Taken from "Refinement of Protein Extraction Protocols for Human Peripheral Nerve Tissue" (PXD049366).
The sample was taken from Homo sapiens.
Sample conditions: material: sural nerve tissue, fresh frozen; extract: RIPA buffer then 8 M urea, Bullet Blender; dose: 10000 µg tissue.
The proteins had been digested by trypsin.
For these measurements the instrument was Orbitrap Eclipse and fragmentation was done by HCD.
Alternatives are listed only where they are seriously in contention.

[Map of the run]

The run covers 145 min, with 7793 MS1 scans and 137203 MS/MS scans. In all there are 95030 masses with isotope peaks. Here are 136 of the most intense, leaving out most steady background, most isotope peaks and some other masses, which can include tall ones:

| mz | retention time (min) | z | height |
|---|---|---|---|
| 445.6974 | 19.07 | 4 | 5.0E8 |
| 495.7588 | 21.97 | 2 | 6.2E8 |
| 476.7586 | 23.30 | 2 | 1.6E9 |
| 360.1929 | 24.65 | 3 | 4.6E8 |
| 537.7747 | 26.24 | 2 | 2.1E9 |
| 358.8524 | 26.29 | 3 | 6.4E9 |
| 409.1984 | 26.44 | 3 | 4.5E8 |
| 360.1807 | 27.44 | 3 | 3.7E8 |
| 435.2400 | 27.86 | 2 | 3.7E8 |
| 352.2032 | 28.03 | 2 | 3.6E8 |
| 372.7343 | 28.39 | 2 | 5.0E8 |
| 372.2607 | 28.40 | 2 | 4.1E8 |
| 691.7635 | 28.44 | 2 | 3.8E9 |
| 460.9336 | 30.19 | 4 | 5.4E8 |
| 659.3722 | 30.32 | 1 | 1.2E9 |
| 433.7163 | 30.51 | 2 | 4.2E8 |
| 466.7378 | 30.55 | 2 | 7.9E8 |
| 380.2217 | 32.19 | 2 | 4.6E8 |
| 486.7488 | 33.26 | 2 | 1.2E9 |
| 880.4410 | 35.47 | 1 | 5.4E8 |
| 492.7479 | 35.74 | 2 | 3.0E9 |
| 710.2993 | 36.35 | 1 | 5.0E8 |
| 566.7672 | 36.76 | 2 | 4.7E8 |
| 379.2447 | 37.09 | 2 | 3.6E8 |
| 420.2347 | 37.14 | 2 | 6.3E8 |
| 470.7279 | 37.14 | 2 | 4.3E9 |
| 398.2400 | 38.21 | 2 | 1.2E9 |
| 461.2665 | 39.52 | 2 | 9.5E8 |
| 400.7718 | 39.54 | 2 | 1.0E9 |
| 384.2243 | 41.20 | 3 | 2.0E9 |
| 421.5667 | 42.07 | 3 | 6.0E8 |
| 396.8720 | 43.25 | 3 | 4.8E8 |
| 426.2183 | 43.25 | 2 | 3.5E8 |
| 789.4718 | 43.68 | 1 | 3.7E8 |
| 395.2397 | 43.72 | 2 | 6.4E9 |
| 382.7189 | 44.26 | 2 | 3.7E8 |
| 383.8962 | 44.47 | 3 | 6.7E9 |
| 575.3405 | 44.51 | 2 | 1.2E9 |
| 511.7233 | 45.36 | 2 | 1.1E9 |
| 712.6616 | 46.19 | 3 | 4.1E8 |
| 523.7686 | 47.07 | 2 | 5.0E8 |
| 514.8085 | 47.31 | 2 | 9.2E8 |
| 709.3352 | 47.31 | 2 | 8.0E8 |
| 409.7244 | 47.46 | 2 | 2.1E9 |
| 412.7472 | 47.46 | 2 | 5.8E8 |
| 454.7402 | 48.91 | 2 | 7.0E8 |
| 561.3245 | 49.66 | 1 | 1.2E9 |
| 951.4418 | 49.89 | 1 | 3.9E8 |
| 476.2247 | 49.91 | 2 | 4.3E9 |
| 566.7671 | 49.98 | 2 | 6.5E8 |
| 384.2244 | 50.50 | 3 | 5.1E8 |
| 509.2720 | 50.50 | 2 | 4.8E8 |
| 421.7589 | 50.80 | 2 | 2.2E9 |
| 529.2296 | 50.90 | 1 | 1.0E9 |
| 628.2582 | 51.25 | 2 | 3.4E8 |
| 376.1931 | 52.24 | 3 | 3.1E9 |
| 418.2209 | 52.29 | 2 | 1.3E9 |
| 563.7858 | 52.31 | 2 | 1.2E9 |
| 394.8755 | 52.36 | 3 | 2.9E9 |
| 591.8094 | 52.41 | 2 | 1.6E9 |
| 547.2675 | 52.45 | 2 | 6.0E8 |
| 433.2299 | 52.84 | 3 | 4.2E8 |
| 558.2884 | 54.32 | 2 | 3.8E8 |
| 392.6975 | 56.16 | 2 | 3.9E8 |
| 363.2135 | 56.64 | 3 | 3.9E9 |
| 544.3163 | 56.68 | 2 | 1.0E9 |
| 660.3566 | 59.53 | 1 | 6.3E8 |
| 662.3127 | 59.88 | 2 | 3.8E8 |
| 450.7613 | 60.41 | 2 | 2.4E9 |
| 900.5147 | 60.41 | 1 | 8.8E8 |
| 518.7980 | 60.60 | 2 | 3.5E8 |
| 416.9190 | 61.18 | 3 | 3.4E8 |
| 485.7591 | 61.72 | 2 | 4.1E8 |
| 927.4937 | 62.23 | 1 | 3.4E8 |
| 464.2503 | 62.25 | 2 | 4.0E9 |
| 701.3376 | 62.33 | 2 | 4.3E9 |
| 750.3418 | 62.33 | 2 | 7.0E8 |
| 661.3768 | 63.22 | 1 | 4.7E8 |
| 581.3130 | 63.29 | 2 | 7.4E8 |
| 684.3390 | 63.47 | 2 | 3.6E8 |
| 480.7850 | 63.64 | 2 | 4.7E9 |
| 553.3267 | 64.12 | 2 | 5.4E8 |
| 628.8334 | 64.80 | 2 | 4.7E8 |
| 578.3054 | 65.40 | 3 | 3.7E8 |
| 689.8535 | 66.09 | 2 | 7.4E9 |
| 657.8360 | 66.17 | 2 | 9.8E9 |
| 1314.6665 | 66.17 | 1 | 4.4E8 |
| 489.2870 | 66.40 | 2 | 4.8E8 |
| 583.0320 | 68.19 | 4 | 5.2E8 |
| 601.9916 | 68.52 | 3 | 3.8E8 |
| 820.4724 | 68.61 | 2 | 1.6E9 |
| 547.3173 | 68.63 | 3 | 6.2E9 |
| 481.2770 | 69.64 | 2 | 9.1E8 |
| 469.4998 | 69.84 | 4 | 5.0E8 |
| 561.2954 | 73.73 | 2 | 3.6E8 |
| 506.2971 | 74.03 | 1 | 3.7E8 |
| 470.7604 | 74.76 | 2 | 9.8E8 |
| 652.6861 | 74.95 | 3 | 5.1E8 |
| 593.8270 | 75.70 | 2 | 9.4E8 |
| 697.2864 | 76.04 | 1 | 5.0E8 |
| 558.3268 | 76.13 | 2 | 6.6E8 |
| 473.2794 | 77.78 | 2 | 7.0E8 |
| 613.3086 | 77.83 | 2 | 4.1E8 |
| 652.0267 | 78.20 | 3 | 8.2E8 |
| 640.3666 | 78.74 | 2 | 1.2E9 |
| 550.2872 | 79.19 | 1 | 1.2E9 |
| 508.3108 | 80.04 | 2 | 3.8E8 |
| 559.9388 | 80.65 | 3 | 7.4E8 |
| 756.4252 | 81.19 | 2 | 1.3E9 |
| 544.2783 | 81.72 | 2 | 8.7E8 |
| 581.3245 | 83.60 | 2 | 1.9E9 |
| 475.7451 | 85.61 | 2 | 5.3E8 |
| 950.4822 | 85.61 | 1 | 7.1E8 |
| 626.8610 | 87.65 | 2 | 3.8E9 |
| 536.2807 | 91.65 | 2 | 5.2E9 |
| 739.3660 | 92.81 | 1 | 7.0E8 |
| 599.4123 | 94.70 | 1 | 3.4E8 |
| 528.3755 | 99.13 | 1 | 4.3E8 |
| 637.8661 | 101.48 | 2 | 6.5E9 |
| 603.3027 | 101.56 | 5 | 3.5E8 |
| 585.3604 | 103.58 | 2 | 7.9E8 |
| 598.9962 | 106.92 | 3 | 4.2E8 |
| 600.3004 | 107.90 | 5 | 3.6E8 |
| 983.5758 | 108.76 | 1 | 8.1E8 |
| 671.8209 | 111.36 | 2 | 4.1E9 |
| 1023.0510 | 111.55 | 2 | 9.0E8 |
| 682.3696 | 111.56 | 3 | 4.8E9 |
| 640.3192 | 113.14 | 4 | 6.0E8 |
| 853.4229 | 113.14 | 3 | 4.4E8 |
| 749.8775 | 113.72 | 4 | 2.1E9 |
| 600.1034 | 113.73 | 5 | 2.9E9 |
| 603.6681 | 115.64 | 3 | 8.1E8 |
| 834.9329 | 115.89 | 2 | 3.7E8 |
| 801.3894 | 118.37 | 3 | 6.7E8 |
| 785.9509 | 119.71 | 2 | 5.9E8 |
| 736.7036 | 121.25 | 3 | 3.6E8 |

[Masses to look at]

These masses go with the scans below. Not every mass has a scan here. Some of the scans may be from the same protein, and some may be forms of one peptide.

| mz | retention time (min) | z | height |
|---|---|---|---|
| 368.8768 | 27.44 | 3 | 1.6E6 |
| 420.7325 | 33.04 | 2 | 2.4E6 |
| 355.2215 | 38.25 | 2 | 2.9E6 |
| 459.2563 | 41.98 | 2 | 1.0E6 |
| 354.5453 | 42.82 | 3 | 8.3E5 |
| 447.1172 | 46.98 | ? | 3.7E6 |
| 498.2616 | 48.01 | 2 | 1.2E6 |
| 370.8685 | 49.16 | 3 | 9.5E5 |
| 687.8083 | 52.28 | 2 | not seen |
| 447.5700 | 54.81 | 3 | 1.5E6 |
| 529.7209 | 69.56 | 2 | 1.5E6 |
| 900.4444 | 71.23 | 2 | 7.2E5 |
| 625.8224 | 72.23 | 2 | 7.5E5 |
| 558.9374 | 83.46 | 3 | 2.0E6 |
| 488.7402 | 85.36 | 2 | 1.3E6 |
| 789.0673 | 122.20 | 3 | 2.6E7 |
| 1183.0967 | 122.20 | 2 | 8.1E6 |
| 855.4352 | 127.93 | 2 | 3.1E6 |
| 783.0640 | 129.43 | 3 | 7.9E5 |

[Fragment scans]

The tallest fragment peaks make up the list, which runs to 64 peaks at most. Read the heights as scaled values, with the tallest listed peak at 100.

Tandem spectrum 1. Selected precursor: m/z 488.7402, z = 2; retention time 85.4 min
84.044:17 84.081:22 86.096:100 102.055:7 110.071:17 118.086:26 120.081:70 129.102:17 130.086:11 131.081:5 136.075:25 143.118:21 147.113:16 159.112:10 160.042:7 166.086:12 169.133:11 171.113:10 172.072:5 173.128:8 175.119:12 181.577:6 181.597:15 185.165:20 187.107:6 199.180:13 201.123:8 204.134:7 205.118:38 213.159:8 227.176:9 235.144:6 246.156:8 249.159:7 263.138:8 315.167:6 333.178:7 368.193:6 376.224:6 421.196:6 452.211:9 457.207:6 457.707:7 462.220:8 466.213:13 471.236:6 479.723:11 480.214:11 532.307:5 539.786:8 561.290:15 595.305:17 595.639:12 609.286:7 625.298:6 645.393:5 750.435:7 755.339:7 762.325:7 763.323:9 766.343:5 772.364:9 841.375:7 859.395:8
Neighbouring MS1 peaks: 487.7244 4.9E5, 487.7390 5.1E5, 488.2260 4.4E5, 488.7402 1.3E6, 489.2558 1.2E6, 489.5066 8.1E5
Interpretation: NGPVEGAFSV [0.99]
Source protein: Cathepsin B (CTSB, P07858)
Peak annotations: 84.04 (immonium E-H2O), 102.06 (immonium E), 118.09 (y1), 120.08 (immonium F), 172.07 (b2), 187.11 (y2-H2O), 205.12 (y2), 368.19 (b4), 480.21 (b5-NH3), 609.29 (y6), 625.30 (b7), 755.34 (b8-NH3), 772.36 (b8), 841.38 (b9-H2O), 859.40 (b9)

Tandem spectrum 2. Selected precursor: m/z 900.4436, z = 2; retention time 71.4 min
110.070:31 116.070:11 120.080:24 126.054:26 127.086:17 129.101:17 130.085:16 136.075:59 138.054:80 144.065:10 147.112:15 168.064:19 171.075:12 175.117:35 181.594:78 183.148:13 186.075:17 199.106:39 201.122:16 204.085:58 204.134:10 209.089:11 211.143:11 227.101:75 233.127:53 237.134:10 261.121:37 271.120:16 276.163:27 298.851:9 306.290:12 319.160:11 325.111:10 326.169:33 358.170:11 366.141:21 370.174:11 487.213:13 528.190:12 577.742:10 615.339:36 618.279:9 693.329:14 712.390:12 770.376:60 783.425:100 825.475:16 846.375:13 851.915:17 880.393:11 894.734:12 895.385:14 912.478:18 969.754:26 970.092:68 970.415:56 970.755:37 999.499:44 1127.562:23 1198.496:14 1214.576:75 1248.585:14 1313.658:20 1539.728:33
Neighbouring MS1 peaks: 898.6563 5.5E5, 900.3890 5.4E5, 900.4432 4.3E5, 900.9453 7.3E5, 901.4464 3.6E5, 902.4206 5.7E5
Interpretation: PYPEVSQSEPAPLETR [0.99]
Source protein: Target of Nesh-SH3 (ABI3BP, Q7Z7G0)
Peak annotations: 136.08 (immonium Y), 175.12 (y1), 233.13 (a2), 261.12 (b2), 276.16 (y2), 326.17 (int(PEV)), 358.17 (b3), 487.21 (b4), 615.34 (y5), 770.38 (y14++), 783.43 (y7), 851.92 (y15++), 912.48 (y8), 999.50 (y9), 1127.56 (y10), 1214.58 (y11), 1313.66 (y12), 1539.73 (y14)

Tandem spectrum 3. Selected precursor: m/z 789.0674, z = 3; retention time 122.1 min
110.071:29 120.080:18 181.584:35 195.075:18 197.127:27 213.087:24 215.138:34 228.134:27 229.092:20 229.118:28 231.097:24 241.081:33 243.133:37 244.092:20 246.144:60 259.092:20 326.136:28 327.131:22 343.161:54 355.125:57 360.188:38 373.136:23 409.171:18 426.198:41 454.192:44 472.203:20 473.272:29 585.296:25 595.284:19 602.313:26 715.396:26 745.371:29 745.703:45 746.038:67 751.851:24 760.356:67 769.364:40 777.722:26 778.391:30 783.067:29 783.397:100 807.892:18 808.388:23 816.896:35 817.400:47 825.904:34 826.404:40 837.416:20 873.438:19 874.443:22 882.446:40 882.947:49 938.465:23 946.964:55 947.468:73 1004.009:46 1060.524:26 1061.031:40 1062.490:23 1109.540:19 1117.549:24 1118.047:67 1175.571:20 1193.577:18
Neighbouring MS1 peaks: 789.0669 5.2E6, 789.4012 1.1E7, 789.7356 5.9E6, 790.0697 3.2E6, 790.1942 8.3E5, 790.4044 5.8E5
Interpretation: EENVEIHQTLDQTLLELNNL [0.99]
Source protein: Isoform 2 of Tropomyosin beta chain (TPM2, P07951-2) (or a close relative)
Peak annotations: 110.07 (immonium H), 197.13 (int(TL-H2O)), 215.14 (int(TL)), 228.13 (y2-H2O), 229.09 (int(NN)), 229.12 (y2-NH3), 231.10 (a2), 241.08 (b2-H2O), 243.13 (int(EI)), 244.09 (int(EN)), 246.14 (y2), 259.09 (b2), 343.16 (y3-NH3), 355.13 (b3-H2O), 360.19 (y3), 373.14 (b3), 426.20 (b7++), 454.19 (b4-H2O), 472.20 (b4), 473.27 (y4), 602.31 (y5), 715.40 (y6), 760.36 (b13-H2O++), 769.36 (b13++), 783.07 (prec-H2O+++), 783.40 (prec-NH3+++), 816.90 (b14-H2O++), 817.40 (b14-H2O++ iso1), 825.90 (b14++), 826.40 (b14++ iso1), 873.44 (b15-H2O++), 882.45 (b15++), 882.95 (b15++ iso1), 946.96 (b16++), 947.47 (b16++ iso1), 1060.52 (b18++), 1061.03 (b18++ iso1), 1062.49 (b9-H2O), 1117.55 (b19++), 1175.57 (b10-H2O), 1193.58 (b10)

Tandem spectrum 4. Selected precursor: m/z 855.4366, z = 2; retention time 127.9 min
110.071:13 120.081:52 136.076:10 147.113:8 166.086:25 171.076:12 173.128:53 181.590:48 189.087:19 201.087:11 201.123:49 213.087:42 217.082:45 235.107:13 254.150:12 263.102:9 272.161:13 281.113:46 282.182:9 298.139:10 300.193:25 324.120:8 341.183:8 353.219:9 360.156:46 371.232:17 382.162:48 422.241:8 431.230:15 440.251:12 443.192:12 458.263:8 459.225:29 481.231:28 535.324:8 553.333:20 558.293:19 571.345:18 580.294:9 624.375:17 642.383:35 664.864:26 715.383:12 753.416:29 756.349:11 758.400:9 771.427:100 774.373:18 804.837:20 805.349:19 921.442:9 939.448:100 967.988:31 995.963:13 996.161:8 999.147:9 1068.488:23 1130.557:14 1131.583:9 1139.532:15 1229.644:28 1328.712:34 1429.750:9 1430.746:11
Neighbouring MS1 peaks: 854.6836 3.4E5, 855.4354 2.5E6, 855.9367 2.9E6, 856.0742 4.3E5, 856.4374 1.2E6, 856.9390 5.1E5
Interpretation: SLVASLAEPDFVVTDF [0.99]
Source protein: Ubiquitin-like modifier-activating enzyme 1 (UBA1, P22314)
Peak annotations: 120.08 (immonium F), 166.09 (y1), 173.13 (a2), 189.09 (int(TD-CO)), 201.09 (int(AE)), 201.12 (b2), 213.09 (int(PD)), 217.08 (int(TD)), 254.15 (int(ASL-H2O)), 263.10 (y2-H2O), 272.16 (int(ASL)), 281.11 (y2), 282.18 (b3-H2O), 298.14 (int(AEP)), 300.19 (b3), 353.22 (b4-H2O), 360.16 (int(PDF)), 371.23 (b4), 382.16 (y3), 440.25 (b5-H2O), 458.26 (b5), 459.23 (int(PDFV)), 481.23 (y4), 553.33 (b6-H2O), 558.29 (int(PDFVV)), 571.35 (b6), 580.29 (y5), 624.38 (b7-H2O), 642.38 (b7), 753.42 (b8-H2O), 771.43 (b8), 921.44 (y8-H2O), 939.45 (y8), 1068.49 (y9), 1139.53 (y10), 1229.64 (b12), 1328.71 (b13), 1429.75 (b14), 1430.75 (b14 iso1)

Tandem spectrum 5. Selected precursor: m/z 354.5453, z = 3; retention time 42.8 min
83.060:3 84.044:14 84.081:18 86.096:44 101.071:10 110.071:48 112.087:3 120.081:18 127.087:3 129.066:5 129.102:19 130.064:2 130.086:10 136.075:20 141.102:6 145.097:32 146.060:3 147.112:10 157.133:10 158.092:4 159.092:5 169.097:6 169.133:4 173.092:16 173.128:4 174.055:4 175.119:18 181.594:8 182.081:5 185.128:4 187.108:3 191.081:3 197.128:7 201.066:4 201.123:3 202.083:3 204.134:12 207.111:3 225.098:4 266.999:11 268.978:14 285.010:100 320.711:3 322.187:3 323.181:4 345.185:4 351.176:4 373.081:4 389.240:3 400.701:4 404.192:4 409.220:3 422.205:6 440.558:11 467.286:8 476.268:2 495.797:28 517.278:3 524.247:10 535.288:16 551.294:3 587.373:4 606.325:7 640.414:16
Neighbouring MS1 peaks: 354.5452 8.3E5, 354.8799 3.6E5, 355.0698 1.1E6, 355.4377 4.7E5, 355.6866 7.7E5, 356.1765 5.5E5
Interpretation: AGGVHPAIALR [0.98]
Source protein: RNA-binding protein RO60 (RO60, P10155)
Peak annotations: 86.10 (immonium L/I), 101.07 (a2), 110.07 (immonium H), 112.09 (immonium R-NH3), 129.07 (b2), 158.09 (a3), 175.12 (y1), 320.71 (y6++), 351.18 (int(GGVH)), 389.24 (y7++), 467.29 (y9++), 495.80 (y10++), 640.41 (y6)

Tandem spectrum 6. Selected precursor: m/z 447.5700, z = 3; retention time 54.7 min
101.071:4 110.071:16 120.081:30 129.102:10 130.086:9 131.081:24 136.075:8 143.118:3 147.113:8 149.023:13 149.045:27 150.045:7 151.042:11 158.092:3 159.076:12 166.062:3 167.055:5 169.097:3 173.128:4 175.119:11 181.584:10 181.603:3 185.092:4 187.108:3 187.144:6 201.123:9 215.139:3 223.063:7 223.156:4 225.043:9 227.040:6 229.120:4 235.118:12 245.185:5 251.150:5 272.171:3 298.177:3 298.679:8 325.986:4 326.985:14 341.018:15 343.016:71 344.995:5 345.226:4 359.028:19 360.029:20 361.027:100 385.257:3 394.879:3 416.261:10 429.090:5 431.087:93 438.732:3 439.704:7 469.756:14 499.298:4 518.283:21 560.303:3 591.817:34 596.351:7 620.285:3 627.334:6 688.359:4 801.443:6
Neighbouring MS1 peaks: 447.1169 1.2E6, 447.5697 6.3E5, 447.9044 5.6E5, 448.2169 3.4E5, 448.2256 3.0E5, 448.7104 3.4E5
Interpretation: SAFPHLQDAQVK [0.99]
Source protein: Exportin-1 (XPO1, O14980)
Peak annotations: 101.07 (immonium Q), 110.07 (immonium H), 120.08 (immonium F), 129.10 (y1-H2O), 130.09 (y1-NH3), 131.08 (a2), 147.11 (y1), 159.08 (b2), 394.88 (y10+++), 469.76 (y8++), 518.28 (y9++), 560.30 (y5), 591.82 (y10++), 627.33 (y11++), 688.36 (y6), 801.44 (y7)

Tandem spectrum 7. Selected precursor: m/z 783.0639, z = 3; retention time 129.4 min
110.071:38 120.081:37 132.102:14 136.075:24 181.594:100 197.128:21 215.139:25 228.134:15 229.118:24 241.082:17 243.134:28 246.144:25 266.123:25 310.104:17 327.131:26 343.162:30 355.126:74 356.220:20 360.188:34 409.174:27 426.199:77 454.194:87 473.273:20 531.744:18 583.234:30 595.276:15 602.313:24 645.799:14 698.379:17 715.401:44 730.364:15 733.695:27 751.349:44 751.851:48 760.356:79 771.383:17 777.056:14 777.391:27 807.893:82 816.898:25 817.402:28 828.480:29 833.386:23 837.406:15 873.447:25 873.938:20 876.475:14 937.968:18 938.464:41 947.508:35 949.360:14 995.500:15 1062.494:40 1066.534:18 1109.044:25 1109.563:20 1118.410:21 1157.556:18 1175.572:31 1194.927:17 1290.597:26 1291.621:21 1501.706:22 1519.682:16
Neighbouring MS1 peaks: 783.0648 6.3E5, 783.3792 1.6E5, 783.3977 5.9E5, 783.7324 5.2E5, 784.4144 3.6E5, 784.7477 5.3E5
Interpretation: EENVE(-h2o)IHQTLDQTLLELNNL [0.25] / EE(-h2o)NVEIHQTLDQTLLELNNL [0.25] / E(-h2o)ENVEIHQTLDQTLLELNNL [0.25] / EENVEIHQT(-h2o)LDQTLLELNNL [0.10]
Source protein: Isoform 2 of Tropomyosin beta chain (TPM2, P07951-2) (or a close relative)
Peak annotations for the first candidate: 110.07 (immonium H), 132.10 (y1), 197.13 (int(TL-H2O)), 215.14 (int(TL)), 228.13 (y2-H2O), 229.12 (y2-NH3), 241.08 (b2-H2O), 243.13 (int(LE)), 246.14 (y2), 266.12 (int(HQ)), 343.16 (y3-NH3), 355.13 (b3-H2O), 356.22 (int(LLE)), 360.19 (y3), 454.19 (b4-H2O), 473.27 (y4), 531.74 (b9++), 583.23 (b5), 602.31 (y5), 645.80 (b11++), 698.38 (y6-NH3), 715.40 (y6), 751.35 (b13-H2O++), 751.85 (b13-NH3++), 760.36 (b13++), 777.06 (prec-H2O+++), 777.39 (prec-NH3+++), 807.89 (b14-H2O++), 816.90 (b14++), 817.40 (b14++ iso1), 828.48 (y7), 833.39 (b7), 873.45 (b15++), 937.97 (b16++), 938.46 (b16++ iso1), 1062.49 (b9), 1109.56 (y19++), 1157.56 (b10-H2O), 1175.57 (b10), 1290.60 (b11), 1501.71 (b13-H2O), 1519.68 (b13)

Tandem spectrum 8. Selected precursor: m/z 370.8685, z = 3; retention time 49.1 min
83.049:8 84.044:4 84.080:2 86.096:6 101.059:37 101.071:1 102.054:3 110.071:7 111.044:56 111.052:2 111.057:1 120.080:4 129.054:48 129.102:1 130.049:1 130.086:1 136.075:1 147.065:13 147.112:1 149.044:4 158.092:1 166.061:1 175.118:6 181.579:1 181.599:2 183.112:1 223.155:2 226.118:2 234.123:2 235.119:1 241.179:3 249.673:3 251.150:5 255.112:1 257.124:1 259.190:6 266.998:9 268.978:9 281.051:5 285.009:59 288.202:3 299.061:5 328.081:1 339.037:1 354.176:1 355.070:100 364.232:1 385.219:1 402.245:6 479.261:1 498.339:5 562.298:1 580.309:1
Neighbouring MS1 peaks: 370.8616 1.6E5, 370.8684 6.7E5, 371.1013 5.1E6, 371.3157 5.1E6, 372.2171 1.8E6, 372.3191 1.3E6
Interpretation: LHIDTENLR [0.90]
Source protein: Sarcolemmal membrane-associated protein (SLMAP, Q14BN4)
Peak annotations: 84.04 (immonium E-H2O), 86.10 (immonium L/I), 102.05 (immonium E), 110.07 (immonium H), 158.09 (y1-NH3), 175.12 (y1), 223.16 (a2), 251.15 (b2), 288.20 (y2), 364.23 (b3), 385.22 (y3-NH3), 402.25 (y3), 479.26 (b4), 562.30 (b5-H2O), 580.31 (b5)

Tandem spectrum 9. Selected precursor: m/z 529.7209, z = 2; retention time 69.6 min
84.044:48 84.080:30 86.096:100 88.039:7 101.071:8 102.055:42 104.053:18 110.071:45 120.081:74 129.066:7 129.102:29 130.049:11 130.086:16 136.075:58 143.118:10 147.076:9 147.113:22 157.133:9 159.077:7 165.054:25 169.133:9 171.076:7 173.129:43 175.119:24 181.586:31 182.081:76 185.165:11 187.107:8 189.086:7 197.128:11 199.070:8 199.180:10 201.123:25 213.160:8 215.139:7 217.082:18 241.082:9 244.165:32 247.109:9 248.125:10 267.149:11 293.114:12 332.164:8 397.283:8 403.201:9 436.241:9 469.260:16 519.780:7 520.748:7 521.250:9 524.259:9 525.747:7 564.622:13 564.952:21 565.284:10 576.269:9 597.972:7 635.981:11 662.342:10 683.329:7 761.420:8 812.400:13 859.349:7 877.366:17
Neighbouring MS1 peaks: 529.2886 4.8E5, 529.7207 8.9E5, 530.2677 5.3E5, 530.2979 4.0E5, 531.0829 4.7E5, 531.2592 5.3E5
Interpretation: SLMASEEEY [0.95]
Source protein: Isoform 2 of Tropomyosin beta chain (TPM2, P07951-2) (or a close relative)
Peak annotations: 84.04 (immonium E-H2O), 86.10 (immonium L/I), 102.06 (immonium E), 104.05 (immonium M), 136.08 (immonium Y), 173.13 (a2), 182.08 (y1), 201.12 (b2), 293.11 (y2-H2O), 332.16 (b3), 403.20 (b4), 859.35 (b8-H2O), 877.37 (b8)

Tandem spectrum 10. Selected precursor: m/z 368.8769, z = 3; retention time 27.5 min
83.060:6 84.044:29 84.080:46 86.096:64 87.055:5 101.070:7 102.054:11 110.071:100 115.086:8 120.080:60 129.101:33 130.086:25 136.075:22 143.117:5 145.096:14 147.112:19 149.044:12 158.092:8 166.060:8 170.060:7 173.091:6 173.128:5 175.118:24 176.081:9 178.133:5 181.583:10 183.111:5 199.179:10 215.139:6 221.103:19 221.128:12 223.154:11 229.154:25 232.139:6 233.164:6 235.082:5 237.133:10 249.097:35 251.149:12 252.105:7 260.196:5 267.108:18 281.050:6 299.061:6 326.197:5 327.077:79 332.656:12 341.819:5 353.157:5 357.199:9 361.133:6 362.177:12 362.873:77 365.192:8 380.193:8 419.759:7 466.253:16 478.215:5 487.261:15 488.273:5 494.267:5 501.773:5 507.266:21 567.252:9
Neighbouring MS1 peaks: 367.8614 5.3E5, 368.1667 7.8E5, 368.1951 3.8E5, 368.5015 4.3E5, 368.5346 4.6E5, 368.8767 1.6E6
Interpretation: EHLLTNHLK [0.95]
Source protein: RNA-binding protein RO60 (RO60, P10155)
Peak annotations: 84.04 (immonium E-H2O), 84.08 (immonium K-NH3), 86.10 (immonium L/I), 87.06 (immonium N), 102.05 (a1), 110.07 (immonium H), 129.10 (y1-H2O), 130.09 (y1-NH3), 147.11 (y1), 249.10 (b2-H2O), 260.20 (y2), 267.11 (b2), 353.16 (int(TNH)), 362.18 (b3-H2O), 362.87 (prec-H2O+++), 365.19 (int(NHL)), 380.19 (b3), 419.76 (y7++), 494.27 (y4-NH3)

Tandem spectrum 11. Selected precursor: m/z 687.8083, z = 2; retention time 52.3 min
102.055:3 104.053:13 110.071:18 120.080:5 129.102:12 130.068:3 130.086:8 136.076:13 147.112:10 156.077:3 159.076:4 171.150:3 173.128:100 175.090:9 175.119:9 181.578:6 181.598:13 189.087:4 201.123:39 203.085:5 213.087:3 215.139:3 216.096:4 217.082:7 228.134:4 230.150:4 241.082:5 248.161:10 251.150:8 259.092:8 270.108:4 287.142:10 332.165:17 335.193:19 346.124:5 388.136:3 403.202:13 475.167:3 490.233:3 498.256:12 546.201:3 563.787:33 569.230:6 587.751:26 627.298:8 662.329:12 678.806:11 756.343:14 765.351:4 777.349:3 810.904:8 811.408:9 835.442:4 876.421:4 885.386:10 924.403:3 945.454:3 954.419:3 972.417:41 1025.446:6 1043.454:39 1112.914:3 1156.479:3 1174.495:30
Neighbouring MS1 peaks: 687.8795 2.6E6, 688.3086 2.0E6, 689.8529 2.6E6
Relative to scan 9, the neutral mass is about 316.17 Da heavier. Shared peaks include that scan's b2, b3 and b4. Shifted by that mass: that scan's y1 to 498.26 (y4 here).
Interpretation: SLMASEEEYSTK [0.99]
Source protein: Isoform 2 of Tropomyosin beta chain (TPM2, P07951-2) (or a close relative)
Peak annotations: 102.06 (immonium E), 104.05 (immonium M), 129.10 (y1-H2O), 130.09 (y1-NH3), 136.08 (immonium Y), 147.11 (y1), 159.08 (int(AS)), 173.13 (a2), 175.09 (int(MA-CO)), 189.09 (int(ST)), 201.12 (b2), 203.09 (int(MA)), 217.08 (int(SE)), 230.15 (y2-H2O), 241.08 (int(EE-H2O)), 248.16 (y2), 259.09 (int(EE)), 332.17 (b3), 335.19 (y3), 346.12 (int(SEE)), 388.14 (int(EEE)), 403.20 (b4), 475.17 (int(SEEE)), 490.23 (b5), 498.26 (y4), 587.75 (y10++), 627.30 (y5), 678.81 (prec-H2O++), 756.34 (y6), 885.39 (y7), 972.42 (y8), 1025.45 (y9-H2O), 1043.45 (y9), 1156.48 (y10-H2O), 1174.50 (y10)

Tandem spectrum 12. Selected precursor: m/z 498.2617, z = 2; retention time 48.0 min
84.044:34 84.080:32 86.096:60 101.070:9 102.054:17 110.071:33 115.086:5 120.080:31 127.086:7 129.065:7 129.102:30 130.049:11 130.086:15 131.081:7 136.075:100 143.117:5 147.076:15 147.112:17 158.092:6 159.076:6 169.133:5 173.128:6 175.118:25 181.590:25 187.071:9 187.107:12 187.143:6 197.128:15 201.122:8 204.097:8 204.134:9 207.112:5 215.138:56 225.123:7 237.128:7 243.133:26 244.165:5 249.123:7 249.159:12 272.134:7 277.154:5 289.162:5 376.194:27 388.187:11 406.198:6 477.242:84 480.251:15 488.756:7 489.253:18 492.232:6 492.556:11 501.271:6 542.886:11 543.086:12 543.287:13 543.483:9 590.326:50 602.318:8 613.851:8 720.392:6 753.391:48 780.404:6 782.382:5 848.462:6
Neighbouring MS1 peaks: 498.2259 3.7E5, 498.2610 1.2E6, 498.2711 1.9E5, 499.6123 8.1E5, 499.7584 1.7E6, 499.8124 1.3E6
Interpretation: ELYLTSNR [0.99]
Source protein: Podocan (PODN, Q7Z5L7)
Peak annotations: 84.04 (immonium E-H2O), 86.10 (immonium L/I), 102.05 (a1), 136.08 (immonium Y), 158.09 (y1-NH3), 175.12 (y1), 215.14 (a2), 225.12 (b2-H2O), 243.13 (b2), 249.16 (int(LY-CO)), 272.13 (y2-NH3), 277.15 (int(LY)), 289.16 (y2), 376.19 (y3), 388.19 (b3-H2O), 406.20 (b3), 477.24 (y4), 489.25 (prec-H2O++), 501.27 (b4-H2O), 590.33 (y5), 602.32 (b5-H2O), 753.39 (y6), 848.46 (y7-H2O)

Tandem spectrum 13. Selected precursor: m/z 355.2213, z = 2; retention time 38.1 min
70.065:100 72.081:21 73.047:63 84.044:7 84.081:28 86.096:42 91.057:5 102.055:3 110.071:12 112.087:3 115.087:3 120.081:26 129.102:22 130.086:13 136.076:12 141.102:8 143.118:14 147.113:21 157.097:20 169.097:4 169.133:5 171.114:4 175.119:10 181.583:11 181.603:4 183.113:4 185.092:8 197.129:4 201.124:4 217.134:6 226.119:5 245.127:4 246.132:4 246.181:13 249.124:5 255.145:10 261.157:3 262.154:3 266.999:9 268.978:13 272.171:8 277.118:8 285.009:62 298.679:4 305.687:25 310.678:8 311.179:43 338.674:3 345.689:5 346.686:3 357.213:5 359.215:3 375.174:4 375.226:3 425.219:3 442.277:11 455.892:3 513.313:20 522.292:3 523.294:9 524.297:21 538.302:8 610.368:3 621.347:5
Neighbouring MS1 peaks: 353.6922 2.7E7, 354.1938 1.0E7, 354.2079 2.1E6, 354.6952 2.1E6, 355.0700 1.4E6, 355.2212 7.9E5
Interpretation: VPAGLPR [0.95]
Source protein: Podocan (PODN, Q7Z5L7) (or a close relative)
Peak annotations: 70.07 (immonium P), 72.08 (immonium V), 86.10 (immonium L/I), 112.09 (immonium R-NH3), 169.13 (a2), 175.12 (y1), 197.13 (b2), 226.12 (int(PAG)), 255.15 (y2-NH3), 272.17 (y2), 305.69 (y6++), 442.28 (y4), 513.31 (y5), 610.37 (y6)

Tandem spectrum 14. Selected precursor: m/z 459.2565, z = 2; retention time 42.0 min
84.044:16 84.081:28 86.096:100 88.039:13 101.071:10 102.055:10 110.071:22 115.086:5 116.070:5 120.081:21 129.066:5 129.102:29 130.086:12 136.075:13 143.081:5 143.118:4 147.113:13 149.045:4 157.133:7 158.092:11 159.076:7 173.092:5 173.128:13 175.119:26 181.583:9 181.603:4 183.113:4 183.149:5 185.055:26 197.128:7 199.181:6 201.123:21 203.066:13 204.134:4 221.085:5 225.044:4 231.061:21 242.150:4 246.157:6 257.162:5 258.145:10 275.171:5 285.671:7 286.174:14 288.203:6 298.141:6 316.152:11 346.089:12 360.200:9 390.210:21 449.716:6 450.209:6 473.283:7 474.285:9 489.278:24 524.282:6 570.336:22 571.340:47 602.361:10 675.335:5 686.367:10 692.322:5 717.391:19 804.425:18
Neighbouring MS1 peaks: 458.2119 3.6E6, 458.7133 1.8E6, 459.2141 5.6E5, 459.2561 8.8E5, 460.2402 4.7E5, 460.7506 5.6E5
Interpretation: ISDIVGASR [0.99]
Source protein: Exportin-1 (XPO1, O14980)
Peak annotations: 86.10 (immonium L/I), 88.04 (immonium D), 158.09 (y1-NH3), 173.13 (a2), 175.12 (y1), 183.11 (b2-H2O), 201.12 (b2), 298.14 (b3-H2O), 316.15 (b3), 390.21 (y4), 489.28 (y5), 602.36 (y6), 717.39 (y7), 804.43 (y8)

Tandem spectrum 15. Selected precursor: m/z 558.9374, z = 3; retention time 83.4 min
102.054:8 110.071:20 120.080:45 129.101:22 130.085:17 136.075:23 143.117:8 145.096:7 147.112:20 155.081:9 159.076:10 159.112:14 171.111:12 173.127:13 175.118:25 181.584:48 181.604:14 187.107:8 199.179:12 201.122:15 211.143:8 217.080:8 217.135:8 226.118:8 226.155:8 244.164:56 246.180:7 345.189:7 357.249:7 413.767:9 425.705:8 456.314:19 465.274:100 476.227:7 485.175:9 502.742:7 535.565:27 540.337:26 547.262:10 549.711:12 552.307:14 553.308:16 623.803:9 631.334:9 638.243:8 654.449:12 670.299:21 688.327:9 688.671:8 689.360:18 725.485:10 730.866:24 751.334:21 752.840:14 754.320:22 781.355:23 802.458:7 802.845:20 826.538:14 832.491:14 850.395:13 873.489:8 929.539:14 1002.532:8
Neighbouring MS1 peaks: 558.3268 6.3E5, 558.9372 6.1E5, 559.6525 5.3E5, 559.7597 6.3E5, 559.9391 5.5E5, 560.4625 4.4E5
Interpretation: LGEEDEEALHYLTR [0.99]
Source protein: Protein SET (SET, Q01105)
Peak annotations: 102.05 (immonium E), 110.07 (immonium H), 136.08 (immonium Y), 143.12 (a2), 171.11 (b2), 175.12 (y1), 345.19 (y5++), 552.31 (y4), 623.80 (y10++), 688.33 (y11++), 689.36 (y5), 752.84 (y12++), 781.36 (y13++), 802.46 (y6), 873.49 (y7), 1002.53 (y8)

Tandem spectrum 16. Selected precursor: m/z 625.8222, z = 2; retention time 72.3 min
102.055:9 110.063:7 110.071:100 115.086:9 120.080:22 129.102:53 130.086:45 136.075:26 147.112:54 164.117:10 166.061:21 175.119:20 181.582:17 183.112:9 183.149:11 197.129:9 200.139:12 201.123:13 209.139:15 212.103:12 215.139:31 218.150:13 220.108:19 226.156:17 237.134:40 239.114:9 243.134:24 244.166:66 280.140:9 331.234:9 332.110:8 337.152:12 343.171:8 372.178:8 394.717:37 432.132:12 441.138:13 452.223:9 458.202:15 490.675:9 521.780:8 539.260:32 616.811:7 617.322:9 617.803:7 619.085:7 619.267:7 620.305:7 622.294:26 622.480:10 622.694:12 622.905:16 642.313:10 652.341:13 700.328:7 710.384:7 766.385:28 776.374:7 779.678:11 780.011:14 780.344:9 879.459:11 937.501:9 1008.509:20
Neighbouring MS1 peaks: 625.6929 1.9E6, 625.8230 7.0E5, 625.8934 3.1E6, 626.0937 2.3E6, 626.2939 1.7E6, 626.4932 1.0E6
Interpretation: LEELNLSYNR [0.99]
Source protein: Podocan (PODN, Q7Z5L7)
Peak annotations: 102.06 (immonium E), 136.08 (immonium Y), 175.12 (y1), 215.14 (a2), 243.13 (b2), 372.18 (b3), 452.22 (y3), 539.26 (y4), 616.81 (prec-H2O++), 652.34 (y5), 766.39 (y6), 879.46 (y7), 1008.51 (y8)

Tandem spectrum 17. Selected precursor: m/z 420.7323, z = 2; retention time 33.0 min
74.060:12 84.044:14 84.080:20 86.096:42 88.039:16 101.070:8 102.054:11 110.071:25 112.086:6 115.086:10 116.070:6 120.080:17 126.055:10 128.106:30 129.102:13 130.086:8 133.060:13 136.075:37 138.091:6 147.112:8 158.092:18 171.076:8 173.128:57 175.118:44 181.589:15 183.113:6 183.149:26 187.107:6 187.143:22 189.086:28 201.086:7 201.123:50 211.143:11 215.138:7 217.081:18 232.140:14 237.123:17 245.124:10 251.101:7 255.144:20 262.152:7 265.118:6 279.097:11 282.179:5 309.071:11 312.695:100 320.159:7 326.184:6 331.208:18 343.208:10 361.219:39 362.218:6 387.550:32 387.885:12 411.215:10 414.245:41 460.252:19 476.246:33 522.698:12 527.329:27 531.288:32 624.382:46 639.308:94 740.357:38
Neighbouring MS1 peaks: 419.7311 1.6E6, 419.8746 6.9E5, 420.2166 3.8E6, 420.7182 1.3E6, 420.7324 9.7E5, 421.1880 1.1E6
Interpretation: SEPLAAPR [0.99]
Source protein: Ubiquitin-like modifier-activating enzyme 1 (UBA1, P22314)
Peak annotations: 84.04 (immonium E-H2O), 86.10 (immonium L/I), 102.05 (immonium E), 112.09 (immonium R-NH3), 158.09 (y1-NH3), 175.12 (y1), 189.09 (a2), 217.08 (b2), 255.14 (y2-NH3), 282.18 (int(PLA)), 312.70 (y6++), 326.18 (y3-NH3), 343.21 (y3), 414.25 (y4), 527.33 (y5), 624.38 (y6)

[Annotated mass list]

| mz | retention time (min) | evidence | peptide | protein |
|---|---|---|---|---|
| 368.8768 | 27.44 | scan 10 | EHLLTNHLK | RO60 |
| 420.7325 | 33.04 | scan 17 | SEPLAAPR | UBA1 |
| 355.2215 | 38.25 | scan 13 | VPAGLPR | PODN (or a close relative) |
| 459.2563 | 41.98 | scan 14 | ISDIVGASR | XPO1 |
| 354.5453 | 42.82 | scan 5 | AGGVHPAIALR | RO60 |
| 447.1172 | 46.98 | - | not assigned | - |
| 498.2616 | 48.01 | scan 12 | ELYLTSNR | PODN |
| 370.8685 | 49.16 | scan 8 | LHIDTENLR | SLMAP |
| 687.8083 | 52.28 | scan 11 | SLMASEEEYSTK | TPM2 (or a close relative) |
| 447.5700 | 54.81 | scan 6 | SAFPHLQDAQVK | XPO1 |
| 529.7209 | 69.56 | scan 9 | SLMASEEEY | TPM2 (or a close relative) |
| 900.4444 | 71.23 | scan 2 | PYPEVSQSEPAPLETR | ABI3BP |
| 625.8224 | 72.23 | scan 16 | LEELNLSYNR | PODN |
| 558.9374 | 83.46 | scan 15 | LGEEDEEALHYLTR | SET |
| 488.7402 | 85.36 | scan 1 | NGPVEGAFSV | CTSB |
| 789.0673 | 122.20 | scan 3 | EENVEIHQTLDQTLLELNNL | TPM2 (or a close relative) |
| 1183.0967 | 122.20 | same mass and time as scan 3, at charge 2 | EENVEIHQTLDQTLLELNNL | TPM2 (or a close relative) |
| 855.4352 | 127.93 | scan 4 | SLVASLAEPDFVVTDF | UBA1 |
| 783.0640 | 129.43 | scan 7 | EENVE(-h2o)IHQTLDQTLLELNNL (site uncertain) | TPM2 (or a close relative) |

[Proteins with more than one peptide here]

- Scans 3, 7, 9 and 11: 3 peptides of Isoform 2 of Tropomyosin beta chain (TPM2, P07951-2). These scans cover residues 206-217 and 265-284 of its 284 residues. Each could also come from a close relative.
- Scans 4 and 17: 2 peptides of Ubiquitin-like modifier-activating enzyme 1 (UBA1, P22314). These scans cover residues 305-320 and 937-944 of its 1058 residues.
- Scans 5 and 10: 2 peptides of RNA-binding protein RO60 (RO60, P10155). These scans cover residues 256-264 and 474-484 of its 538 residues.
- Scans 6 and 14: 2 peptides of Exportin-1 (XPO1, O14980). These scans cover residues 150-158 and 984-995 of its 1071 residues.
- Scans 12, 13 and 16: 3 peptides of Podocan (PODN, Q7Z5L7). These scans cover residues 303-309, 406-415 and 479-486 of its 613 residues. 1 of the peptides could also come from a close relative.